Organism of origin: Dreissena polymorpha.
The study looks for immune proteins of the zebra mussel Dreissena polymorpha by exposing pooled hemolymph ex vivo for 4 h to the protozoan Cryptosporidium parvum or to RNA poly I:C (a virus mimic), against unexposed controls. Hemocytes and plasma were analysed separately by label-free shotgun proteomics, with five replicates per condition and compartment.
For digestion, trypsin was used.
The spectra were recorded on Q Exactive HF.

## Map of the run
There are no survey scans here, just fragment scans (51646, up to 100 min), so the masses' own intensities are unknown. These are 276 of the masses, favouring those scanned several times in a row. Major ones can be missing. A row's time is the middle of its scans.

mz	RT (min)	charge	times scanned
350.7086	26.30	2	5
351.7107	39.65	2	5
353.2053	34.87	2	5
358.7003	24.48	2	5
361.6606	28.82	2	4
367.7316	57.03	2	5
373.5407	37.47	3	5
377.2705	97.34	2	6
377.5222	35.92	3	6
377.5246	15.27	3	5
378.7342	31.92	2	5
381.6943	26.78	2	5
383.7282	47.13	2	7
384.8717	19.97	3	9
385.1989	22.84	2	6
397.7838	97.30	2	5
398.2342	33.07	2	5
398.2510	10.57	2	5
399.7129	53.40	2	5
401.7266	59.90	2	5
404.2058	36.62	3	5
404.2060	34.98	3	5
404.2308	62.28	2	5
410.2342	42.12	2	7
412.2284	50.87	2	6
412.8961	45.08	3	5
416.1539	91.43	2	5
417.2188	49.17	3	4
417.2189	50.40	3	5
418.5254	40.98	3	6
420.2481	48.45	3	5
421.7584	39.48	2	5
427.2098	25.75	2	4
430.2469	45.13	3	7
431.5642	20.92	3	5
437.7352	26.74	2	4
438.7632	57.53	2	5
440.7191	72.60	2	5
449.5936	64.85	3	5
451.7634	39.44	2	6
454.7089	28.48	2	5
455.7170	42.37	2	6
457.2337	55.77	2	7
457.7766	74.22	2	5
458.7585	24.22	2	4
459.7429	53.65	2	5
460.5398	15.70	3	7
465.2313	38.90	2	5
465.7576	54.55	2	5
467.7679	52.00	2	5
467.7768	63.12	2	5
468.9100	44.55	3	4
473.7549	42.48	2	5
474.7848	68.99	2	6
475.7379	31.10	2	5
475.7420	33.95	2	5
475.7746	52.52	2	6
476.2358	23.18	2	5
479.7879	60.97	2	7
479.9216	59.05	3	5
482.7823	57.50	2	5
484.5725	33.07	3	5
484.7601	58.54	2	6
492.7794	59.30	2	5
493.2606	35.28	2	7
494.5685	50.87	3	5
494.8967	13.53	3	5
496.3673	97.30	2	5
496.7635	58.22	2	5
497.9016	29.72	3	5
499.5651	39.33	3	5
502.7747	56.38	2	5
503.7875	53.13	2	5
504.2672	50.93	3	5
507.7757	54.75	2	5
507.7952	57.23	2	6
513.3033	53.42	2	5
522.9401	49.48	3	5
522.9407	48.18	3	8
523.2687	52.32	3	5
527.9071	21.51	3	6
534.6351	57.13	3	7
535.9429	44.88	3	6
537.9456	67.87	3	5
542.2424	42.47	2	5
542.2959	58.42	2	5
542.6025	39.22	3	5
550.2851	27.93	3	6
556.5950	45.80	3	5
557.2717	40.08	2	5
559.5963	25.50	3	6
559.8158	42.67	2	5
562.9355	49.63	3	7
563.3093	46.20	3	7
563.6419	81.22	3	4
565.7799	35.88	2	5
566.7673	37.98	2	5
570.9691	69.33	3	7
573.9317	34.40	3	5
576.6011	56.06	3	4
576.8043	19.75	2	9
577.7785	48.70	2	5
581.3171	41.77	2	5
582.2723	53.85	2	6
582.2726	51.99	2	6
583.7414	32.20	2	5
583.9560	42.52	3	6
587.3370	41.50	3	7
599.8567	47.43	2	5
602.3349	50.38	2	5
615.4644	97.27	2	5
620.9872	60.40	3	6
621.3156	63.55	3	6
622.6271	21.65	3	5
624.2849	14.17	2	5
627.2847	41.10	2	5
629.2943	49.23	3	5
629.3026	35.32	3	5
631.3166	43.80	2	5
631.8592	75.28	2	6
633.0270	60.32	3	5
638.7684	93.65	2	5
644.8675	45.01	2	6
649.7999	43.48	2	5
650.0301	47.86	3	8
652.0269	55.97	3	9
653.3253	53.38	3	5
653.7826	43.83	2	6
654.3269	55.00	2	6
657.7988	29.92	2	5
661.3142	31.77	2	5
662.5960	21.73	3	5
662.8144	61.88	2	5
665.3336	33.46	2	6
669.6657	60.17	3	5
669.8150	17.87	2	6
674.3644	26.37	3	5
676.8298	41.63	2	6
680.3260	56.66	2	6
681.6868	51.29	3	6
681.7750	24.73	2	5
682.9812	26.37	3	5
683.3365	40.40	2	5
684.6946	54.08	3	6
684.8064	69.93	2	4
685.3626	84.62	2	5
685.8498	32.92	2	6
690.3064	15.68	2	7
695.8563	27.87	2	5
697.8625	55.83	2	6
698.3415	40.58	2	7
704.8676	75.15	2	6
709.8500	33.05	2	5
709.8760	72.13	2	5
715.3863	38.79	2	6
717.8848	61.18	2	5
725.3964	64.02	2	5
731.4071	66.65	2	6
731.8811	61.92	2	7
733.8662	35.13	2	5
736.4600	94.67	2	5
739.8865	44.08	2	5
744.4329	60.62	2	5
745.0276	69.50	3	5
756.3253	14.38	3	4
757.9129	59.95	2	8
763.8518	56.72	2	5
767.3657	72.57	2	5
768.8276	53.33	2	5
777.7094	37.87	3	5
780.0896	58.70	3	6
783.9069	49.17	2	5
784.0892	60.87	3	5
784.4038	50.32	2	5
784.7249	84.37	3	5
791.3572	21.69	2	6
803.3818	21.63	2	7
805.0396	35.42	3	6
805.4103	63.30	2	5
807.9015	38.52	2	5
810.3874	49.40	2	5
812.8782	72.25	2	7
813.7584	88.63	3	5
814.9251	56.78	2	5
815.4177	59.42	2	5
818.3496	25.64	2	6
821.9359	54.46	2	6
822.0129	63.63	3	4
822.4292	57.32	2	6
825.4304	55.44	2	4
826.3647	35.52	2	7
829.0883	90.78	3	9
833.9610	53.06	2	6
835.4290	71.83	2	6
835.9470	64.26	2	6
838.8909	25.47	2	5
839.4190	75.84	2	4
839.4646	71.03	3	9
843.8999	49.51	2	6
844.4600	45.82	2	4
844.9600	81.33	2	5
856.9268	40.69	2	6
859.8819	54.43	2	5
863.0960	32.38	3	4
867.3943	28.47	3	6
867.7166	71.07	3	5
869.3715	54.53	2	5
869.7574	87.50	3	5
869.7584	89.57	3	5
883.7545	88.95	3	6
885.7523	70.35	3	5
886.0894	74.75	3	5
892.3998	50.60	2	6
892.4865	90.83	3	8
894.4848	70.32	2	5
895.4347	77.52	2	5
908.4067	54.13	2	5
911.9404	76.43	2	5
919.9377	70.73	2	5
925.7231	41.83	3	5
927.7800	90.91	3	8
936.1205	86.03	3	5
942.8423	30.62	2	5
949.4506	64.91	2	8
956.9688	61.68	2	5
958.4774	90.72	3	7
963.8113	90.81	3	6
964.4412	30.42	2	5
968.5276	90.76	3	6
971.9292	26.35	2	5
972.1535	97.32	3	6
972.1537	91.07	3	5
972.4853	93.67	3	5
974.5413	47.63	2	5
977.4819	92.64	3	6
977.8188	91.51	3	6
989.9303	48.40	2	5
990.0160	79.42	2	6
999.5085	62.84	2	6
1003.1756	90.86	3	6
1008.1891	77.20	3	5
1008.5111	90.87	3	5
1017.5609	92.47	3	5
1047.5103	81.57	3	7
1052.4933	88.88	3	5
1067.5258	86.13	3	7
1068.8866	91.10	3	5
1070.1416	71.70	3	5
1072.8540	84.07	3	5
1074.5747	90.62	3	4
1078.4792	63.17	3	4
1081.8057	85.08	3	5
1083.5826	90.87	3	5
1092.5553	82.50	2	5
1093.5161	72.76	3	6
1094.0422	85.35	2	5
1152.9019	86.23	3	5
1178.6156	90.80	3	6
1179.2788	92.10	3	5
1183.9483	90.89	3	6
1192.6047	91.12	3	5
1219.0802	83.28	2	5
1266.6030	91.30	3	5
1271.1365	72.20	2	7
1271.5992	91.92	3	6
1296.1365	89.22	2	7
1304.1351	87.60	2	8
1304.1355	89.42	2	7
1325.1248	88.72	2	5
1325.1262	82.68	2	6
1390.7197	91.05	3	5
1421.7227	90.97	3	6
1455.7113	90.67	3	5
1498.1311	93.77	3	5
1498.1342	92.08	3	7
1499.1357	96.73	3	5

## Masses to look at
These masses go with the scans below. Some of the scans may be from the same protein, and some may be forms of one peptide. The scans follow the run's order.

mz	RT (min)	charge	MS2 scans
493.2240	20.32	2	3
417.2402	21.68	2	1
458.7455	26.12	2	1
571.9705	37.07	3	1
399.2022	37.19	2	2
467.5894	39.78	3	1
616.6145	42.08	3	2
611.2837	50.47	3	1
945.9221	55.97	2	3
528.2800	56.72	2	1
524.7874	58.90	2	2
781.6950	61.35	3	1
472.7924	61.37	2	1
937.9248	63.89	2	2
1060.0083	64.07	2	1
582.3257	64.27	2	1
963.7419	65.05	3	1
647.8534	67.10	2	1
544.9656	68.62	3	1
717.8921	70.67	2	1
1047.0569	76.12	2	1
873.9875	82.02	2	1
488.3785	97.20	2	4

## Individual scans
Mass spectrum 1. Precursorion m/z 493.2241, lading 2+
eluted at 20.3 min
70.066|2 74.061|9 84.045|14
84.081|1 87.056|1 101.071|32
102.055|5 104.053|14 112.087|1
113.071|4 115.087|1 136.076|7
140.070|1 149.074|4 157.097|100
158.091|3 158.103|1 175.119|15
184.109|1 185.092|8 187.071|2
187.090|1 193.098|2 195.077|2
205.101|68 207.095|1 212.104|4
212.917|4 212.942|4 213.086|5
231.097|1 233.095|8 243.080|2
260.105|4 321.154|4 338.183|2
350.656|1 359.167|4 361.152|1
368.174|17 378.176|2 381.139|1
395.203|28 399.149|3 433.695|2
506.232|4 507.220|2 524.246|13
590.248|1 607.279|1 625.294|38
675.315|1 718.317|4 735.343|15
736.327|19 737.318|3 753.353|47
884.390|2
Suggested sequence: TMQTEGYR - 0.99
Protein: Uncharacterized protein (DPMN_026955, A0A9D4LS11)
Matched peaks:
m/z 74.061: a1
m/z 84.045: immonium E-H2O
m/z 101.071: immonium Q
m/z 102.055: immonium E
m/z 104.053: immonium M
m/z 112.087: immonium R-NH3
m/z 136.076: immonium Y
m/z 158.091: y1-NH3
m/z 175.119: y1
m/z 187.071: int. EG
m/z 205.101: a2
m/z 213.086: int. TE-H2O
m/z 231.097: int. TE
m/z 233.095: b2
m/z 260.105: int. MQ
m/z 321.154: y2-NH3
m/z 338.183: y2
m/z 361.152: b3
m/z 368.174: y6-H2O^2
m/z 378.176: y3-NH3
m/z 395.203: y3
m/z 433.695: y7-H2O^2
m/z 506.232: y4-H2O
m/z 507.220: y4-NH3
m/z 524.246: y4
m/z 607.279: y5-H2O
m/z 625.294: y5
m/z 735.343: y6-H2O
m/z 736.327: y6-NH3
m/z 753.353: y6
m/z 884.390: y7

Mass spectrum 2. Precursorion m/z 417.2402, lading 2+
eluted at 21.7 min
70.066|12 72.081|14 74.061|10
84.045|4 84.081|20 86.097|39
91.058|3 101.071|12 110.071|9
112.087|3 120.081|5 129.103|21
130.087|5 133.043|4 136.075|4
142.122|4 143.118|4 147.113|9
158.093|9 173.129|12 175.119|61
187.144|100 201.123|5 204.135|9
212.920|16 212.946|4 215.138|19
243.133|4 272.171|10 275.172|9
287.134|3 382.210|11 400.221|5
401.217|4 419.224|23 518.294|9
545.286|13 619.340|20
Suggested sequence: TITVGSAGK - 0.99
Protein: Aminotransferase class I/classII large domain-containing protein (DPMN_152896, A0A9D4FMR8)
Matched peaks:
m/z 72.081: immonium V
m/z 74.061: a1
m/z 84.081: immonium K-NH3
m/z 86.097: immonium L/I
m/z 129.103: y1-H2O
m/z 130.087: y1-NH3
m/z 147.113: y1
m/z 173.129: int. TV-CO
m/z 187.144: a2
m/z 201.123: int. TV
m/z 204.135: y2
m/z 215.138: b2
m/z 275.172: y3
m/z 401.217: y5-H2O
m/z 419.224: y5
m/z 518.294: y6
m/z 619.340: y7

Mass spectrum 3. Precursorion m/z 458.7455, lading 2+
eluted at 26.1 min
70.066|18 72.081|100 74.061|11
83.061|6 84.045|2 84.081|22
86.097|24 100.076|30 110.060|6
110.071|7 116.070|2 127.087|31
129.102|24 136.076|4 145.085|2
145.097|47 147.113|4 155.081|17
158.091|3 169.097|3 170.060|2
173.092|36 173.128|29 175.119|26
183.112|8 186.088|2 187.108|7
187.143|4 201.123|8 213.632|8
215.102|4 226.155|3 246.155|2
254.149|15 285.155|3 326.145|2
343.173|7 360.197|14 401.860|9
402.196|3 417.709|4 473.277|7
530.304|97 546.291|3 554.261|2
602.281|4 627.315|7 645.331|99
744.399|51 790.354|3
Suggested sequence: ATVDGINAR - 0.99
Protein: Cystatin domain-containing protein (DPMN_095017, A0A9D4L8G9)
Matched peaks:
m/z 72.081: immonium V
m/z 74.061: immonium T
m/z 86.097: immonium L/I
m/z 145.097: a2
m/z 155.081: b2-H2O
m/z 158.091: y1-NH3
m/z 173.092: b2
m/z 173.128: int. TV-CO
m/z 175.119: y1
m/z 183.112: int. TV-H2O
m/z 186.088: int. NA
m/z 187.108: int. VD-CO
m/z 201.123: int. TV
m/z 215.102: int. VD
m/z 246.155: y2
m/z 254.149: b3-H2O
m/z 285.155: int. GIN
m/z 343.173: y3-NH3
m/z 360.197: y3
m/z 473.277: y4
m/z 530.304: y5
m/z 627.315: y6-H2O
m/z 645.331: y6
m/z 744.399: y7

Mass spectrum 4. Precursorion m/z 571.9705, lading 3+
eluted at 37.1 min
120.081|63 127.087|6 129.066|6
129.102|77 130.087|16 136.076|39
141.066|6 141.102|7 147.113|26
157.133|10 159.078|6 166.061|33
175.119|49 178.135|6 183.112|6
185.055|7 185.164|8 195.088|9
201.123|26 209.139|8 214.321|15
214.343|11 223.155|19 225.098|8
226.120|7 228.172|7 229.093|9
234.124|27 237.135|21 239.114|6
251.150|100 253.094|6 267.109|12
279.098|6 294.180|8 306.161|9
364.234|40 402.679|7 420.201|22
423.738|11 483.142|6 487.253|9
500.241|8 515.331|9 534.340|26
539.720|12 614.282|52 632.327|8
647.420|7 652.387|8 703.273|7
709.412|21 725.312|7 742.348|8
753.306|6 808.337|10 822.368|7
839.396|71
Suggested sequence: LHLVALNNPQNGHMR - 0.99
Protein: FZ domain-containing protein (DPMN_184220, A0A9D4DI38)
Matched peaks:
m/z 175.119: y1
m/z 195.088: int. GH
m/z 223.155: a2
m/z 226.120: int. PQ
m/z 229.093: int. NN
m/z 251.150: b2
m/z 306.161: y2
m/z 364.234: b3
m/z 420.201: y7^2
m/z 500.241: y4
m/z 534.340: b5
m/z 614.282: y5
m/z 647.420: b6
m/z 725.312: y6-NH3
m/z 742.348: y6
m/z 822.368: y7-NH3
m/z 839.396: y7

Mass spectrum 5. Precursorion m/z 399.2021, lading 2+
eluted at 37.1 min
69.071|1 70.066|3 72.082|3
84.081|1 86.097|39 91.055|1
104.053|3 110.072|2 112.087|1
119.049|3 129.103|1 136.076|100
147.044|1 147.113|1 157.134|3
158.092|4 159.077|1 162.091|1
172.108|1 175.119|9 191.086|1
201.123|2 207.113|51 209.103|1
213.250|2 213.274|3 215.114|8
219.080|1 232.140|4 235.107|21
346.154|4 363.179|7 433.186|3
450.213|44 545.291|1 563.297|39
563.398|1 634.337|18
Suggested sequence: YAISMGR - 0.99
Protein: Calponin-homology (CH) domain-containing protein (DPMN_006173, A0A9D4RV60)
Matched peaks:
m/z 86.097: immonium L/I
m/z 104.053: immonium M
m/z 112.087: immonium R-NH3
m/z 136.076: immonium Y
m/z 158.092: y1-NH3
m/z 175.119: y1
m/z 191.086: int. SM-CO
m/z 201.123: int. IS
m/z 207.113: a2
m/z 215.114: y2-NH3
m/z 219.080: int. SM
m/z 232.140: y2
m/z 235.107: b2
m/z 346.154: y3-NH3
m/z 363.179: y3
m/z 433.186: y4-NH3
m/z 450.213: y4
m/z 545.291: y5-H2O
m/z 563.297: y5
m/z 634.337: y6

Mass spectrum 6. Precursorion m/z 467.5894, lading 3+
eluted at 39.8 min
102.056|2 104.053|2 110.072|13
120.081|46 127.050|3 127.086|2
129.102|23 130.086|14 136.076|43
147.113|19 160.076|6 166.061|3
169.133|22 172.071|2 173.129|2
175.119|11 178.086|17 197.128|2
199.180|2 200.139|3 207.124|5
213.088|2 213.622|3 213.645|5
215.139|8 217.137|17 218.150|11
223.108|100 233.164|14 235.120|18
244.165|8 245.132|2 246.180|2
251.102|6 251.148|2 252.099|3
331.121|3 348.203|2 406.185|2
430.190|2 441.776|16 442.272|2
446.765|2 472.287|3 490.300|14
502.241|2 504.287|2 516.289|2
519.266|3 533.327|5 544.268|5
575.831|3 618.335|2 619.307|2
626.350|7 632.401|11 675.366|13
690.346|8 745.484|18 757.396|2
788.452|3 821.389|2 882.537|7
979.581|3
Suggested sequence: SYGNPHLVTTLAK - 0.99
Protein: Aminotransferase class I/classII large domain-containing protein (DPMN_152896, A0A9D4FMR8)
Matched peaks:
m/z 110.072: immonium H
m/z 129.102: y1-H2O
m/z 130.086: y1-NH3
m/z 136.076: immonium Y
m/z 147.113: y1
m/z 172.071: int. GN
m/z 197.128: int. TL-H2O
m/z 200.139: y2-H2O
m/z 207.124: int. PH-CO
m/z 215.139: int. TL
m/z 218.150: y2
m/z 223.108: a2
m/z 235.120: int. PH
m/z 251.102: b2
m/z 251.148: int. HL
m/z 348.203: int. PHL
m/z 406.185: int. GNPH
m/z 441.776: y8^2
m/z 490.300: y9^2
m/z 533.327: y5
m/z 575.831: y11^2
m/z 619.307: b12-NH3^2
m/z 632.401: y6
m/z 745.484: y7
m/z 882.537: y8
m/z 979.581: y9

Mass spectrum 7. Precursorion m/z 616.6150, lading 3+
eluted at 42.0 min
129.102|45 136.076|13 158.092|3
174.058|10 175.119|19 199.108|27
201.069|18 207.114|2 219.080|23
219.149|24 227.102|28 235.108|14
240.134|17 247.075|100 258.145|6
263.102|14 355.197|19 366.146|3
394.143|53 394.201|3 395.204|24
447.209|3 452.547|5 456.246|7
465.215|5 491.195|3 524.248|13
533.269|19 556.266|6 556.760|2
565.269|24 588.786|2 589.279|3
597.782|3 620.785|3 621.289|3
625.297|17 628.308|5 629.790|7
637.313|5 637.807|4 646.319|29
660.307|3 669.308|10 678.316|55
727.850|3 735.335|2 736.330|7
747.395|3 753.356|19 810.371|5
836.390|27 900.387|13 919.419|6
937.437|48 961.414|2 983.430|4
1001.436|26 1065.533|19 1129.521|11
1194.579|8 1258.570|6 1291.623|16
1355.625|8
Against scan 1, this peptide measures about 862.39 Da heavier. Shared peaks include that scan's y1, y3, y4, y5 and y6.
Suggested sequence: MDFVPEKTM[Oxidation]QTEGYR - 0.99
Protein: Uncharacterized protein (DPMN_026955, A0A9D4LS11)
Matched peaks:
m/z 136.076: immonium Y
m/z 158.092: y1-NH3
m/z 175.119: y1
m/z 199.108: int. PE-CO
m/z 219.080: a2
m/z 227.102: int. PE
m/z 235.108: int. DF-CO
m/z 240.134: int. EK-H2O
m/z 247.075: b2
m/z 258.145: int. EK
m/z 263.102: int. DF
m/z 355.197: int. PEK
m/z 366.146: a3
m/z 394.143: b3
m/z 395.204: y3
m/z 456.246: int. PEKT
m/z 524.248: y4
m/z 533.269: y9-CH4SO^2
m/z 556.266: y9-H2O^2
m/z 556.760: y9-NH3^2
m/z 565.269: y9^2
m/z 620.785: y10-H2O^2
m/z 621.289: y10-H2O^2 isotope
m/z 625.297: y5
m/z 629.790: y10^2
m/z 646.319: y11-CH4SO^2
m/z 669.308: y11-H2O^2
m/z 678.316: y11^2
m/z 727.850: y12^2
m/z 735.335: y6-H2O
m/z 736.330: y6-NH3
m/z 753.356: y6
m/z 836.390: y7-CH4SO
m/z 900.387: y7
m/z 937.437: y8-CH4SO
m/z 983.430: y8-H2O
m/z 1001.436: y8
m/z 1065.533: y9-CH4SO
m/z 1129.521: y9
m/z 1194.579: y10-CH4SO
m/z 1258.570: y10
m/z 1291.623: y11-CH4SO
m/z 1355.625: y11

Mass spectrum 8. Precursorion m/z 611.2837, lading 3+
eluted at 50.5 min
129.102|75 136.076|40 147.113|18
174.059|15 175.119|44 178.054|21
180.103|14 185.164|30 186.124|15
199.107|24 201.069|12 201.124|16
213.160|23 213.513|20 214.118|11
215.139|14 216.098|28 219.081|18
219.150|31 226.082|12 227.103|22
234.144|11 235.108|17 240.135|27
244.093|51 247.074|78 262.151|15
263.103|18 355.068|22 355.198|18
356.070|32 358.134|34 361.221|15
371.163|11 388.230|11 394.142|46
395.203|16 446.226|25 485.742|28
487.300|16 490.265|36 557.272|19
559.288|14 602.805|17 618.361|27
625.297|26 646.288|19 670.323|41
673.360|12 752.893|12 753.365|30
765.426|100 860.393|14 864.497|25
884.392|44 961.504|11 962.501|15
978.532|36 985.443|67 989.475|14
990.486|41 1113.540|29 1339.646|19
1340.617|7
Against scan 7, this peptide measures about 15.99 Da lighter. The peaks in common include scan 7's b2, b3, y1, y3, y5 and y6. Moved by the same mass, divided by the ion's charge: scan 7's y7 to 884.392, y8 to 985.443, y9 to 1113.540, y9^2 to 557.272, y11 to 1339.646.
Suggested sequence: MDFVPEKTMQTEGYR - 0.99
Protein: Uncharacterized protein (DPMN_026955, A0A9D4LS11)
Matched peaks:
m/z 136.076: immonium Y
m/z 175.119: y1
m/z 219.081: a2
m/z 247.074: b2
m/z 355.198: int. PEK
m/z 394.142: b3
m/z 395.203: y3
m/z 557.272: y9^2
m/z 625.297: y5
m/z 646.288: b11-NH3^2
m/z 670.323: y11^2
m/z 753.365: y6
m/z 884.392: y7
m/z 985.443: y8
m/z 1113.540: y9
m/z 1339.646: y11

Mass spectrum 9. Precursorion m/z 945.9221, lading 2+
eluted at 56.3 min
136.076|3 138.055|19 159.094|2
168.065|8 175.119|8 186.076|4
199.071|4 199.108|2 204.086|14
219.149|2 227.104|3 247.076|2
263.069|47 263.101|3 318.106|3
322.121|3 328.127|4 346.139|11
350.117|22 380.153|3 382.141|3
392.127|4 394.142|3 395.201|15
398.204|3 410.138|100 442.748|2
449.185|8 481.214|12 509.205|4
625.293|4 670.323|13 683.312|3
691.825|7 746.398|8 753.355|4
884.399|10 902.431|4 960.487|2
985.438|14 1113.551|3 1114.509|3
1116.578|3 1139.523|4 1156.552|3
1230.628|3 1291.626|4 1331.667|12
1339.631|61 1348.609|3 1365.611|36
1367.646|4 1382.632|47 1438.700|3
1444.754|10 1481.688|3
Relative to scan 7, the neutral mass is about 43.01 Da heavier. Recurring here: scan 7's y1, y3, y5 and y6.
Suggested sequence: M[Oxidation]DFVPEK[Carbamyl]TMQTEGYR - 0.90
Protein: Uncharacterized protein (DPMN_026955, A0A9D4LS11)
Matched peaks:
m/z 136.076: immonium Y
m/z 175.119: y1
m/z 199.071: b2-CH4SO
m/z 199.108: int. PE-CO
m/z 227.104: int. PE
m/z 263.069: b2
m/z 263.101: int. DF
m/z 346.139: b3-CH4SO
m/z 382.141: a3
m/z 392.127: b3-H2O
m/z 395.201: y3
m/z 398.204: int. PEK[Carbamyl]
m/z 410.138: b3
m/z 481.214: a4
m/z 509.205: b4
m/z 625.293: y5
m/z 683.312: y11-NH3^2
m/z 691.825: y11^2
m/z 753.355: y6
m/z 884.399: y7
m/z 985.438: y8
m/z 1139.523: y9-NH3
m/z 1156.552: y9
m/z 1365.611: y11-NH3
m/z 1382.632: y11
m/z 1481.688: y12

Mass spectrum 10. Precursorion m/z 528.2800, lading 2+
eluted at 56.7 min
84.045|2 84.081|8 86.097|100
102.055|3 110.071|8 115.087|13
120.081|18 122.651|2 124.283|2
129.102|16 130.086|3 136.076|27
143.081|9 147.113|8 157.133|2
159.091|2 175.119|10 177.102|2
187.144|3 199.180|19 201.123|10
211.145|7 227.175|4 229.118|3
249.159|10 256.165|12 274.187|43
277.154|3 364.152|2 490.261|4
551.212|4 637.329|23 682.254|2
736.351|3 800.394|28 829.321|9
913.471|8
Suggested sequence: AALYFTDVR - 0.99
Protein: Uncharacterized protein (DPMN_089888, A0A9D4KXN5)
Matched peaks:
m/z 86.097: immonium L/I
m/z 115.087: a2
m/z 120.081: immonium F
m/z 136.076: immonium Y
m/z 143.081: b2
m/z 175.119: y1
m/z 249.159: int. LY-CO
m/z 256.165: b3
m/z 274.187: y2
m/z 277.154: int. LY
m/z 364.152: int. FTD
m/z 490.261: y4
m/z 637.329: y5
m/z 800.394: y6
m/z 913.471: y7

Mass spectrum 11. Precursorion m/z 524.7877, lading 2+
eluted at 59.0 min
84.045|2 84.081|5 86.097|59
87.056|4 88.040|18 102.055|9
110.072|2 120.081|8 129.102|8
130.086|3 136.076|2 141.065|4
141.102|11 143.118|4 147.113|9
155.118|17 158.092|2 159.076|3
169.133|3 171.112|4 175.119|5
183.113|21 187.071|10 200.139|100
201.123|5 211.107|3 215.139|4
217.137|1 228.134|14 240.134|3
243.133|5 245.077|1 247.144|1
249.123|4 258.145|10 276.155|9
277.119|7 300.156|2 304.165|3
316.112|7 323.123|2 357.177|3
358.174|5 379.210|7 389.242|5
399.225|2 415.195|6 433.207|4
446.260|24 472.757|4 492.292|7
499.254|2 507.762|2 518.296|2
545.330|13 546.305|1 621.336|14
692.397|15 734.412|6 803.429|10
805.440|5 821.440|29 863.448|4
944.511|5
Suggested sequence: NIEFVGLEK - 0.75
Matched peaks:
m/z 84.045: immonium E-H2O
m/z 84.081: immonium K-NH3
m/z 86.097: immonium L/I
m/z 87.056: a1
m/z 102.055: immonium E
m/z 120.081: immonium F
m/z 129.102: y1-H2O
m/z 130.086: y1-NH3
m/z 143.118: int. GL-CO
m/z 147.113: y1
m/z 171.112: int. GL
m/z 200.139: a2
m/z 211.107: b2-NH3
m/z 215.139: int. IE-CO
m/z 228.134: b2
m/z 243.133: int. IE
m/z 247.144: int. FV
m/z 249.123: int. EF-CO
m/z 258.145: y2-H2O
m/z 276.155: y2
m/z 277.119: int. EF
m/z 300.156: int. GLE
m/z 304.165: int. FVG
m/z 357.177: b3
m/z 389.242: y3
m/z 399.225: int. VGLE
m/z 433.207: int. EFVG
m/z 446.260: y4
m/z 545.330: y5
m/z 692.397: y6
m/z 803.429: y7-H2O
m/z 821.440: y7

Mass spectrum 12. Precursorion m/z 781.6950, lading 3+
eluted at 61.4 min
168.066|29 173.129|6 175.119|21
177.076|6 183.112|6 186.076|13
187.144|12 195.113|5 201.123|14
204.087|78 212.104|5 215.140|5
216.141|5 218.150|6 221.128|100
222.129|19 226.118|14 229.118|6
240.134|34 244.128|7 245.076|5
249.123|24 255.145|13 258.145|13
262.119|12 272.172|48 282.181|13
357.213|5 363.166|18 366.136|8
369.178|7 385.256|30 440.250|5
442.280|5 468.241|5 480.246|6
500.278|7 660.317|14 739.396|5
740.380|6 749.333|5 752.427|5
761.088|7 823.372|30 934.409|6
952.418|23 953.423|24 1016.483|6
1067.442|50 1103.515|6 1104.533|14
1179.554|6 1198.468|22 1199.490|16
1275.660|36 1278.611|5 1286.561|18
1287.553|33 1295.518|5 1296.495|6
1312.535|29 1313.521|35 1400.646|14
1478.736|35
Suggested sequence: DFLMDRIRLDDEAADDEFR with an M+1 precursor - 0.35
Protein: Novel STAND NTPase 3 domain-containing protein (DPMN_129878, A0A9D4K0Y2), if the peptide is right
Matched peaks:
m/z 175.119: y1
m/z 226.118: y3^2
m/z 823.372: y7
m/z 934.409: y8-H2O
m/z 952.418: y8
m/z 953.423: y8 isotope
m/z 1067.442: y9
m/z 1275.660: b10
m/z 1295.518: y11

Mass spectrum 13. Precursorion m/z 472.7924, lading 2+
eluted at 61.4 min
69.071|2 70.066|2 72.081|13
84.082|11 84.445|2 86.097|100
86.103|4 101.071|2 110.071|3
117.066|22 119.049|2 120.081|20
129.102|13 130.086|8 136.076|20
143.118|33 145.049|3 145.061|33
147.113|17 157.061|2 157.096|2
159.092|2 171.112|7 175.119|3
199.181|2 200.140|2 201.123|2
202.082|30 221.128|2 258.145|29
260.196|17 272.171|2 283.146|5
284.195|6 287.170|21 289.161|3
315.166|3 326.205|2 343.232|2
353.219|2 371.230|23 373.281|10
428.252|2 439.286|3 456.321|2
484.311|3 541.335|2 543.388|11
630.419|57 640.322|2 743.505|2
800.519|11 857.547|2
Suggested sequence: SGGISGLLLK - 0.99
Protein: Uncharacterized protein (DPMN_089888, A0A9D4KXN5)
Matched peaks:
m/z 84.082: immonium K-NH3
m/z 86.097: immonium L/I
m/z 117.066: a2
m/z 129.102: y1-H2O
m/z 130.086: y1-NH3
m/z 143.118: int. GI-CO
m/z 145.061: b2
m/z 147.113: y1
m/z 171.112: int. GI
m/z 201.123: int. IS
m/z 202.082: b3
m/z 258.145: int. GIS
m/z 260.196: y2
m/z 284.195: int. GLL
m/z 287.170: a4
m/z 315.166: b4
m/z 371.230: int. ISGL
m/z 373.281: y3
m/z 543.388: y5
m/z 630.419: y6
m/z 743.505: y7
m/z 800.519: y8
m/z 857.547: y9

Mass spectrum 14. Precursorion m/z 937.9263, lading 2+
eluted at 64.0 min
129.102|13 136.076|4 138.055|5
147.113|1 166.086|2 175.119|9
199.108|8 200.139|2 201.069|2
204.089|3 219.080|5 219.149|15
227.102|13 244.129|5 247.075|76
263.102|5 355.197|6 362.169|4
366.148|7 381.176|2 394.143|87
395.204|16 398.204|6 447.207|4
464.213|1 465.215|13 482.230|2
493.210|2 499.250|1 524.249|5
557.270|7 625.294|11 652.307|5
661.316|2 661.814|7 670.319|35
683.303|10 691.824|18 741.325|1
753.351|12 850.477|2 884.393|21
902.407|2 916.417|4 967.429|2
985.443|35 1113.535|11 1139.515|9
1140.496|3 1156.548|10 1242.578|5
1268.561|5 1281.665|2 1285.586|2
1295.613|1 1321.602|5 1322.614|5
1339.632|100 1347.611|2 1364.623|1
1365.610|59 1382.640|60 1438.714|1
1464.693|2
Relative to scan 9, this peptide measures about 15.99 Da lighter. Recurring here: scan 9's y3, y5, y6, y7, y8, y9, y11 and y11^2. Shifted by that mass: scan 9's b2 to 247.075, b3 to 394.143, b4 to 493.210.
Suggested sequence: MDFVPEK[Carbamyl]TMQTEGYR - 0.90
Protein: Uncharacterized protein (DPMN_026955, A0A9D4LS11)
Matched peaks:
m/z 136.076: immonium Y
m/z 175.119: y1
m/z 199.108: int. PE-CO
m/z 219.080: a2
m/z 227.102: int. PE
m/z 247.075: b2
m/z 263.102: int. DF
m/z 362.169: int. DFV
m/z 366.148: a3
m/z 394.143: b3
m/z 395.204: y3
m/z 398.204: int. PEK[Carbamyl]
m/z 465.215: a4
m/z 493.210: b4
m/z 499.250: int. PEK[Carbamyl]T
m/z 524.249: y4
m/z 625.294: y5
m/z 683.303: y11-NH3^2
m/z 691.824: y11^2
m/z 753.351: y6
m/z 884.393: y7
m/z 967.429: y8-H2O
m/z 985.443: y8
m/z 1139.515: y9-NH3
m/z 1156.548: y9
m/z 1268.561: y10-NH3
m/z 1285.586: y10
m/z 1364.623: y11-H2O
m/z 1365.610: y11-NH3
m/z 1382.640: y11
m/z 1464.693: y12-NH3

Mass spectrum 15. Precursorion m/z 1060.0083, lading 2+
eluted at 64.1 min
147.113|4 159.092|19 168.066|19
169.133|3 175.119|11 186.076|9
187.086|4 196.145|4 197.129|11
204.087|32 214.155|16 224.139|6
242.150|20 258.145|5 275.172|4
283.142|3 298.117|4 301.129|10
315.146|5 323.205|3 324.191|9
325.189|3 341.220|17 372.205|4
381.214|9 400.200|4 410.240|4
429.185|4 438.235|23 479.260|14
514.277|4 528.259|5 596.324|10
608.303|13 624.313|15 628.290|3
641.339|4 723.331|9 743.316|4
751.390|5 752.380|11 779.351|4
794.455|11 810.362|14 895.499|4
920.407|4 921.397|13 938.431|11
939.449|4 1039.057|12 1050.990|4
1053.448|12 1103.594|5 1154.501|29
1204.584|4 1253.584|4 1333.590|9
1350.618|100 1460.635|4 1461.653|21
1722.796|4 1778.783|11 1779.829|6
Suggested sequence: QLVGGWQPVTDQSDEGFQK - 0.99
Protein: Cystatin domain-containing protein (DPMN_095017, A0A9D4L8G9)
Matched peaks:
m/z 147.113: y1
m/z 159.092: immonium W
m/z 169.133: int. PV-CO
m/z 197.129: int. PV
m/z 214.155: a2
m/z 224.139: b2-H2O
m/z 242.150: b2
m/z 258.145: y2-NH3
m/z 275.172: y2
m/z 301.129: int. GGW
m/z 315.146: int. WQ
m/z 323.205: b3-H2O
m/z 324.191: b3-NH3
m/z 325.189: int. QPV
m/z 341.220: b3
m/z 381.214: b4-NH3
m/z 400.200: int. VGGW
m/z 429.185: int. GGWQ
m/z 438.235: b5-NH3
m/z 479.260: y4
m/z 608.303: y5
m/z 624.313: b6-NH3
m/z 628.290: int. PVTDQS
m/z 641.339: b6
m/z 723.331: y6
m/z 751.390: b7-H2O
m/z 752.380: b7-NH3
m/z 810.362: y7
m/z 920.407: y8-H2O
m/z 921.397: y8-NH3
m/z 938.431: y8
m/z 939.449: y17^2
m/z 1050.990: p-H2O^2
m/z 1053.448: y9
m/z 1154.501: y10
m/z 1253.584: y11
m/z 1333.590: y12-NH3
m/z 1350.618: y12
m/z 1461.653: y13-NH3
m/z 1778.783: y16

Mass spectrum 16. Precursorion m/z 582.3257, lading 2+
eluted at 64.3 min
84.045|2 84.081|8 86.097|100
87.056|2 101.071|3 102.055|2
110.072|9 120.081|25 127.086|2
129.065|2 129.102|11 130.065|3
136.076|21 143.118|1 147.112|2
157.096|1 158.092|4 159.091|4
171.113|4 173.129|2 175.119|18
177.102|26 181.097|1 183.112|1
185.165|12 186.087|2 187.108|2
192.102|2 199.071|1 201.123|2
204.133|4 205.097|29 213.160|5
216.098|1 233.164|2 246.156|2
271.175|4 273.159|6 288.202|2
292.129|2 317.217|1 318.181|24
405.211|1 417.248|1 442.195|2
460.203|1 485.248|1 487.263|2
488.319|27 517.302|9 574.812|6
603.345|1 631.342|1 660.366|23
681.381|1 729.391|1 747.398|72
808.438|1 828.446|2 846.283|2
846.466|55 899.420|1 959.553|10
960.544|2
Suggested sequence: GFIVSGDSIIR - 0.99
Protein: Uncharacterized protein (DPMN_089888, A0A9D4KXN5)
Matched peaks:
m/z 86.097: immonium L/I
m/z 120.081: immonium F
m/z 158.092: y1-NH3
m/z 173.129: int. SI-CO
m/z 175.119: y1
m/z 177.102: a2
m/z 183.112: int. SI-H2O
m/z 185.165: int. IV-CO
m/z 187.108: int. VS
m/z 201.123: int. SI
m/z 205.097: b2
m/z 213.160: int. IV
m/z 271.175: y2-NH3
m/z 288.202: y2
m/z 318.181: b3
m/z 417.248: b4
m/z 488.319: y4
m/z 603.345: y5
m/z 660.366: y6
m/z 729.391: y7-H2O
m/z 747.398: y7
m/z 846.466: y8
m/z 959.553: y9

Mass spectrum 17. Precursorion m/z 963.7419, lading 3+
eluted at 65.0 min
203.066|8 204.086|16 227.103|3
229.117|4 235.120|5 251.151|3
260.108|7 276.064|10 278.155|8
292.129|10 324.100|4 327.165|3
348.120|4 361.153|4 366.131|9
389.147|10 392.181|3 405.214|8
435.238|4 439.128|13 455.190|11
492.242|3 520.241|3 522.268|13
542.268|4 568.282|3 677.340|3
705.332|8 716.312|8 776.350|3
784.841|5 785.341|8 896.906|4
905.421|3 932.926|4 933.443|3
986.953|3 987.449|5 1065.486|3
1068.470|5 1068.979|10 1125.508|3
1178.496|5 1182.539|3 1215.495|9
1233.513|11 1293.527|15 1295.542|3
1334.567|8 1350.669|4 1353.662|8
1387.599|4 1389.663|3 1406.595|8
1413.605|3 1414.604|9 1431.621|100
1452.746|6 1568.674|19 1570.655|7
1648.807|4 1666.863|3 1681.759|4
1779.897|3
Suggested sequence: SDYC[Carbamidomethyl]DLYYQLHPTGTC[Carbamidomethyl]YTESPYR - 0.99
Protein: Uncharacterized protein (DPMN_089888, A0A9D4KXN5)
Matched peaks:
m/z 203.066: b2
m/z 229.117: int. DL
m/z 235.120: int. HP
m/z 251.151: int. LH
m/z 276.064: int. C[Carbamidomethyl]D
m/z 292.129: int. YQ
m/z 324.100: int. YC[Carbamidomethyl]
m/z 348.120: b3-H2O
m/z 366.131: b3
m/z 389.147: int. C[Carbamidomethyl]DL
m/z 392.181: int. DLY
m/z 405.214: int. YQL
m/z 435.238: y3
m/z 439.128: int. DYC[Carbamidomethyl]
m/z 455.190: int. YYQ
m/z 522.268: y4
m/z 716.312: y12^2
m/z 784.841: y13^2
m/z 785.341: y13^2 isotope
m/z 896.906: y15-NH3^2
m/z 905.421: y15^2
m/z 986.953: y16^2
m/z 987.449: y16^2 isotope
m/z 1068.470: y17^2
m/z 1068.979: y17^2 isotope
m/z 1182.539: y19^2
m/z 1215.495: y10-H2O
m/z 1233.513: y10
m/z 1334.567: y11
m/z 1413.605: y12-H2O
m/z 1414.604: y12-NH3
m/z 1431.621: y12
m/z 1568.674: y13
m/z 1681.759: y14

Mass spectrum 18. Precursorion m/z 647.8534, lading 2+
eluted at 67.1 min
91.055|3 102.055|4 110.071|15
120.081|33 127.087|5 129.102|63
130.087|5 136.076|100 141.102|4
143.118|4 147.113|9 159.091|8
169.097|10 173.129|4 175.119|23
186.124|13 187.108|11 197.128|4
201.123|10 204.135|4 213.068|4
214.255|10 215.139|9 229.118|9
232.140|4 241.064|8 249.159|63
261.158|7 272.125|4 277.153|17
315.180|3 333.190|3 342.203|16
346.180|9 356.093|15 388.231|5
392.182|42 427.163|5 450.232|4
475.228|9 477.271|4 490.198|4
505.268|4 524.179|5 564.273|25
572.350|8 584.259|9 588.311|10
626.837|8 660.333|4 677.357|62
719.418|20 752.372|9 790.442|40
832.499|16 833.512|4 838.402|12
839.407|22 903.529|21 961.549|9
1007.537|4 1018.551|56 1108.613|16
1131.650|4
Suggested sequence: YLDLIINSSTR - 0.99
Protein: Lysine--tRNA ligase (DPMN_170395, A0A9D4IE83)
Matched peaks:
m/z 136.076: immonium Y
m/z 175.119: y1
m/z 201.123: int. LD-CO
m/z 229.118: int. LD
m/z 249.159: a2
m/z 277.153: b2
m/z 342.203: int. LDL
m/z 392.182: b3
m/z 450.232: y4
m/z 477.271: a4
m/z 505.268: b4
m/z 564.273: y5
m/z 660.333: y6-NH3
m/z 677.357: y6
m/z 790.442: y7
m/z 903.529: y8
m/z 1018.551: y9

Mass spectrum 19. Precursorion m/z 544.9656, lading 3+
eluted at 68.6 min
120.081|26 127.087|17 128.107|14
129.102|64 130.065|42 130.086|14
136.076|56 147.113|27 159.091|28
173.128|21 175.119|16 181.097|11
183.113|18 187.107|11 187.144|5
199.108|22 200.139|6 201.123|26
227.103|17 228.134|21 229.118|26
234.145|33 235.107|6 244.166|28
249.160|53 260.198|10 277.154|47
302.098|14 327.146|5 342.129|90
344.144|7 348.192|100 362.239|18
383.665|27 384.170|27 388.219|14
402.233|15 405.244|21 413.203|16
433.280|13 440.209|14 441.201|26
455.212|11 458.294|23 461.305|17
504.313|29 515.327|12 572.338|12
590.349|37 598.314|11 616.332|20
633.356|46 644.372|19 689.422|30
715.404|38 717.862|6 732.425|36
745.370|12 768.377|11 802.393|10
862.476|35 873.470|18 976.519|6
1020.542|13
Suggested sequence: IYALPEDVVEVK[Carbamyl]SK - 0.90
Protein: Calponin-homology (CH) domain-containing protein (DPMN_006173, A0A9D4RV60)
Matched peaks:
m/z 129.102: y1-H2O
m/z 130.086: y1-NH3
m/z 136.076: immonium Y
m/z 147.113: y1
m/z 234.145: y2
m/z 249.160: a2
m/z 277.154: b2
m/z 342.129: int. PED
m/z 344.144: int. EDV
m/z 348.192: b3
m/z 388.219: y3-NH3
m/z 405.244: y3
m/z 441.201: int. PEDV
m/z 455.212: int. LPED
m/z 504.313: y4
m/z 616.332: y5-NH3
m/z 633.356: y5
m/z 715.404: y6-NH3
m/z 732.425: y6
m/z 802.393: b7

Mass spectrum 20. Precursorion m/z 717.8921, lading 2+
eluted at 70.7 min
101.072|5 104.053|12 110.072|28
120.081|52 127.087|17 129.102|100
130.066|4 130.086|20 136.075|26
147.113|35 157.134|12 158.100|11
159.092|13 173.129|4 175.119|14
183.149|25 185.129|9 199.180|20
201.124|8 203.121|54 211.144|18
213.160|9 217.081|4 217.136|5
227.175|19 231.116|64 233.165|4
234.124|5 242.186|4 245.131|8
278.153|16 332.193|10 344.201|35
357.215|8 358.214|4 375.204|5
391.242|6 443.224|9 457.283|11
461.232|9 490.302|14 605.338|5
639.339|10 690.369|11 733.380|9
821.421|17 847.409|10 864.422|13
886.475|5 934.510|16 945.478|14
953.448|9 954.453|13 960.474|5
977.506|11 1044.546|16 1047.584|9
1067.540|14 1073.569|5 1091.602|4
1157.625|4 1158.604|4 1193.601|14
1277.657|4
Suggested sequence: KLDTQMLDVLMK - 0.99
Protein: Actin-related protein 2/3 complex subunit 5 (DPMN_111795, A0A9D4KEX7)
Matched peaks:
m/z 101.072: immonium Q
m/z 104.053: immonium M
m/z 129.102: y1-H2O
m/z 130.086: y1-NH3
m/z 147.113: y1
m/z 242.186: b2
m/z 278.153: y2
m/z 357.215: b3
m/z 391.242: y3
m/z 490.302: y4
m/z 605.338: y5
m/z 945.478: b8
m/z 960.474: y8-NH3
m/z 977.506: y8
m/z 1044.546: b9
m/z 1157.625: b10
m/z 1193.601: y10

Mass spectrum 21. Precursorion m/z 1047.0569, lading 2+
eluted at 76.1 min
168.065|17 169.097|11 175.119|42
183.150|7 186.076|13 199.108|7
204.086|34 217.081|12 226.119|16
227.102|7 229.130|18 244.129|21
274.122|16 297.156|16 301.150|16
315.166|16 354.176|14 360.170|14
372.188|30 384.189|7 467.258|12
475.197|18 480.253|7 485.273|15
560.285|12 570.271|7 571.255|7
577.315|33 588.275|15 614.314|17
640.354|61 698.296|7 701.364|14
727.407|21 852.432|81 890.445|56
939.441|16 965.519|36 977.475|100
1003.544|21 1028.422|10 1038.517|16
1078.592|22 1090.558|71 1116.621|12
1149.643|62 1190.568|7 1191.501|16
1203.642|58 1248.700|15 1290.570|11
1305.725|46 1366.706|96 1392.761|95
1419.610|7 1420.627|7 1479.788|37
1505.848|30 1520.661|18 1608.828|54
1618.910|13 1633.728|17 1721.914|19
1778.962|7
Suggested sequence: NSLC[Carbamidomethyl]LISGVALLPDGGTIHR - 0.90
Protein: Caspase-8 (DPMN_182807, A0A9D4DGD4)
Matched peaks:
m/z 175.119: y1
m/z 226.119: int. SGV-H2O
m/z 244.129: int. SGV
m/z 297.156: b3-H2O
m/z 315.166: b3
m/z 475.197: b4
m/z 560.285: a5
m/z 570.271: b5-H2O
m/z 571.255: b5-NH3
m/z 588.275: b5
m/z 640.354: y6
m/z 701.364: b6
m/z 852.432: y8
m/z 965.519: y9
m/z 1078.592: y10
m/z 1149.643: y11
m/z 1248.700: y12
m/z 1305.725: y13
m/z 1392.761: y14
m/z 1505.848: y15
m/z 1618.910: y16
m/z 1778.962: y17

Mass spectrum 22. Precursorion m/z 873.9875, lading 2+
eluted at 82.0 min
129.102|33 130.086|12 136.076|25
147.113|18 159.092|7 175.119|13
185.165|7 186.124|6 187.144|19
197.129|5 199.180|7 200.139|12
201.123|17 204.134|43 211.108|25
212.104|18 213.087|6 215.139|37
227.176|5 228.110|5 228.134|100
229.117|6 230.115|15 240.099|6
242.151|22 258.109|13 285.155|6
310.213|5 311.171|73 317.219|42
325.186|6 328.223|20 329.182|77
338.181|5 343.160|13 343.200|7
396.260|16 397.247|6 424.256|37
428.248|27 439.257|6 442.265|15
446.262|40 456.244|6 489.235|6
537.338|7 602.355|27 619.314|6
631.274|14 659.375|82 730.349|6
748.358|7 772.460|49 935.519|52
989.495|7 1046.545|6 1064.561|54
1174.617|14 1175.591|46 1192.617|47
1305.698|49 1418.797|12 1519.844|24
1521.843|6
Suggested sequence: VQTLLQEYLGGVELGK - 0.99
Protein: Hypoxia up-regulated protein 1 (DPMN_127647, A0A9D4GY04)
Matched peaks:
m/z 129.102: y1-H2O
m/z 130.086: y1-NH3
m/z 136.076: immonium Y
m/z 147.113: y1
m/z 186.124: y2-H2O
m/z 187.144: int. TL-CO
m/z 197.129: int. TL-H2O
m/z 199.180: int. LL-CO
m/z 200.139: a2
m/z 201.123: int. VE-CO
m/z 204.134: y2
m/z 211.108: b2-NH3
m/z 212.104: int. QT-H2O
m/z 215.139: int. TL
m/z 227.176: int. LL
m/z 228.134: b2
m/z 229.117: int. VE
m/z 230.115: int. QT
m/z 240.099: int. QE-H2O
m/z 242.151: int. LQ
m/z 258.109: int. QE
m/z 310.213: int. TLL-H2O
m/z 311.171: b3-H2O
m/z 317.219: y3
m/z 325.186: int. QTL-H2O
m/z 328.223: int. TLL
m/z 329.182: b3
m/z 343.160: int. GGVE
m/z 343.200: int. QTL
m/z 424.256: b4-H2O
m/z 428.248: y4-H2O
m/z 442.265: b4
m/z 446.262: y4
m/z 537.338: b5-H2O
m/z 602.355: y6
m/z 659.375: y7
m/z 772.460: y8
m/z 935.519: y9
m/z 1046.545: y10-H2O
m/z 1064.561: y10
m/z 1174.617: y11-H2O
m/z 1175.591: y11-NH3
m/z 1192.617: y11
m/z 1305.698: y12
m/z 1418.797: y13
m/z 1519.844: y14

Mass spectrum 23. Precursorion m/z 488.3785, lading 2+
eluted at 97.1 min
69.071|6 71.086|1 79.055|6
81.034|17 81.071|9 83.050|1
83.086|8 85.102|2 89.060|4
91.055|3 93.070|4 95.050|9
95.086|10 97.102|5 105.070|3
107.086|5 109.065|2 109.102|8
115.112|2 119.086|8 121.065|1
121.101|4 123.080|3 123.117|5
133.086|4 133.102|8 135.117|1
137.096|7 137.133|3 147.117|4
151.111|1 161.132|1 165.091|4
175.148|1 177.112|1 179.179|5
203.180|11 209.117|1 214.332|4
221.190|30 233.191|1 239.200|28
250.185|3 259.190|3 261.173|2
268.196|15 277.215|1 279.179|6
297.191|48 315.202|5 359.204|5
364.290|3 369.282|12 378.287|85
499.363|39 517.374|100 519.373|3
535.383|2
Suggested sequence: no confident match

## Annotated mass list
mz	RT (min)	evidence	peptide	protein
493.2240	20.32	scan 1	TMQTEGYR	Uncharacterized protein (A0A9D4LS11)
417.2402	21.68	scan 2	TITVGSAGK	Aminotransferase class I/classII large domain-containing protein (A0A9D4FMR8)
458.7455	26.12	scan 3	ATVDGINAR	Cystatin domain-containing protein (A0A9D4L8G9)
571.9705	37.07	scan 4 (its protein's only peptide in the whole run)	LHLVALNNPQNGHMR	FZ domain-containing protein (A0A9D4DI38) (rests on one peptide)
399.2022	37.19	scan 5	YAISMGR	Calponin-homology (CH) domain-containing protein (A0A9D4RV60)
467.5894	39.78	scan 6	SYGNPHLVTTLAK	Aminotransferase class I/classII large domain-containing protein (A0A9D4FMR8)
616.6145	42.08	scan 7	MDFVPEKTM[Oxidation]QTEGYR	Uncharacterized protein (A0A9D4LS11)
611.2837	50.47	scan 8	MDFVPEKTMQTEGYR	Uncharacterized protein (A0A9D4LS11)
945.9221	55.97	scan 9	M[Oxidation]DFVPEK[Carbamyl]TMQTEGYR	Uncharacterized protein (A0A9D4LS11)
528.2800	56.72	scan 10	AALYFTDVR	Uncharacterized protein (A0A9D4KXN5)
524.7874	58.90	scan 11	NIEFVGLEK (uncertain)	-
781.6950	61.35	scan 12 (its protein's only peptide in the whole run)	DFLMDRIRLDDEAADDEFR with an M+1 precursor (only a guess)	Novel STAND NTPase 3 domain-containing protein (A0A9D4K0Y2), if the peptide is right (rests on one peptide)
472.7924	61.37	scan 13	SGGISGLLLK	Uncharacterized protein (A0A9D4KXN5)
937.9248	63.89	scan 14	MDFVPEK[Carbamyl]TMQTEGYR	Uncharacterized protein (A0A9D4LS11)
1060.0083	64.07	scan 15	QLVGGWQPVTDQSDEGFQK	Cystatin domain-containing protein (A0A9D4L8G9)
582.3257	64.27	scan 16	GFIVSGDSIIR	Uncharacterized protein (A0A9D4KXN5)
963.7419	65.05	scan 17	SDYC[Carbamidomethyl]DLYYQLHPTGTC[Carbamidomethyl]YTESPYR	Uncharacterized protein (A0A9D4KXN5)
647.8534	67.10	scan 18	YLDLIINSSTR	Lysine--tRNA ligase (A0A9D4IE83)
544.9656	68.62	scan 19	IYALPEDVVEVK[Carbamyl]SK	Calponin-homology (CH) domain-containing protein (A0A9D4RV60)
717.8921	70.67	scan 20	KLDTQMLDVLMK	Actin-related protein 2/3 complex subunit 5 (A0A9D4KEX7)
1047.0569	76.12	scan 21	NSLC[Carbamidomethyl]LISGVALLPDGGTIHR	Caspase-8 (A0A9D4DGD4)
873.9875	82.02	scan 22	VQTLLQEYLGGVELGK	Hypoxia up-regulated protein 1 (A0A9D4GY04)
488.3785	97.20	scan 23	unknown	-

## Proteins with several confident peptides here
- Scans 1, 7, 8, 9 and 14: 2 peptides of Uncharacterized protein (DPMN_026955, A0A9D4LS11). These scans cover residues 1-15 of its 84 residues.
- Scans 2 and 6: 2 peptides of Aminotransferase class I/classII large domain-containing protein (DPMN_152896, A0A9D4FMR8). These scans cover residues 68-80 and 239-247 of its 426 residues.
- Scans 3 and 15: 2 peptides of Cystatin domain-containing protein (DPMN_095017, A0A9D4L8G9). These scans cover residues 288-306 and 310-318 of its 446 residues.
- Scans 5 and 19: 2 peptides of Calponin-homology (CH) domain-containing protein (DPMN_006173, A0A9D4RV60). These scans cover residues 6-12 and 18-31 of its 53 residues.
- Scans 10, 13, 16 and 17: 4 peptides of Uncharacterized protein (DPMN_089888, A0A9D4KXN5). These scans cover residues 250-258, 548-558, 1474-1483 and 1615-1637 of its 3364 residues.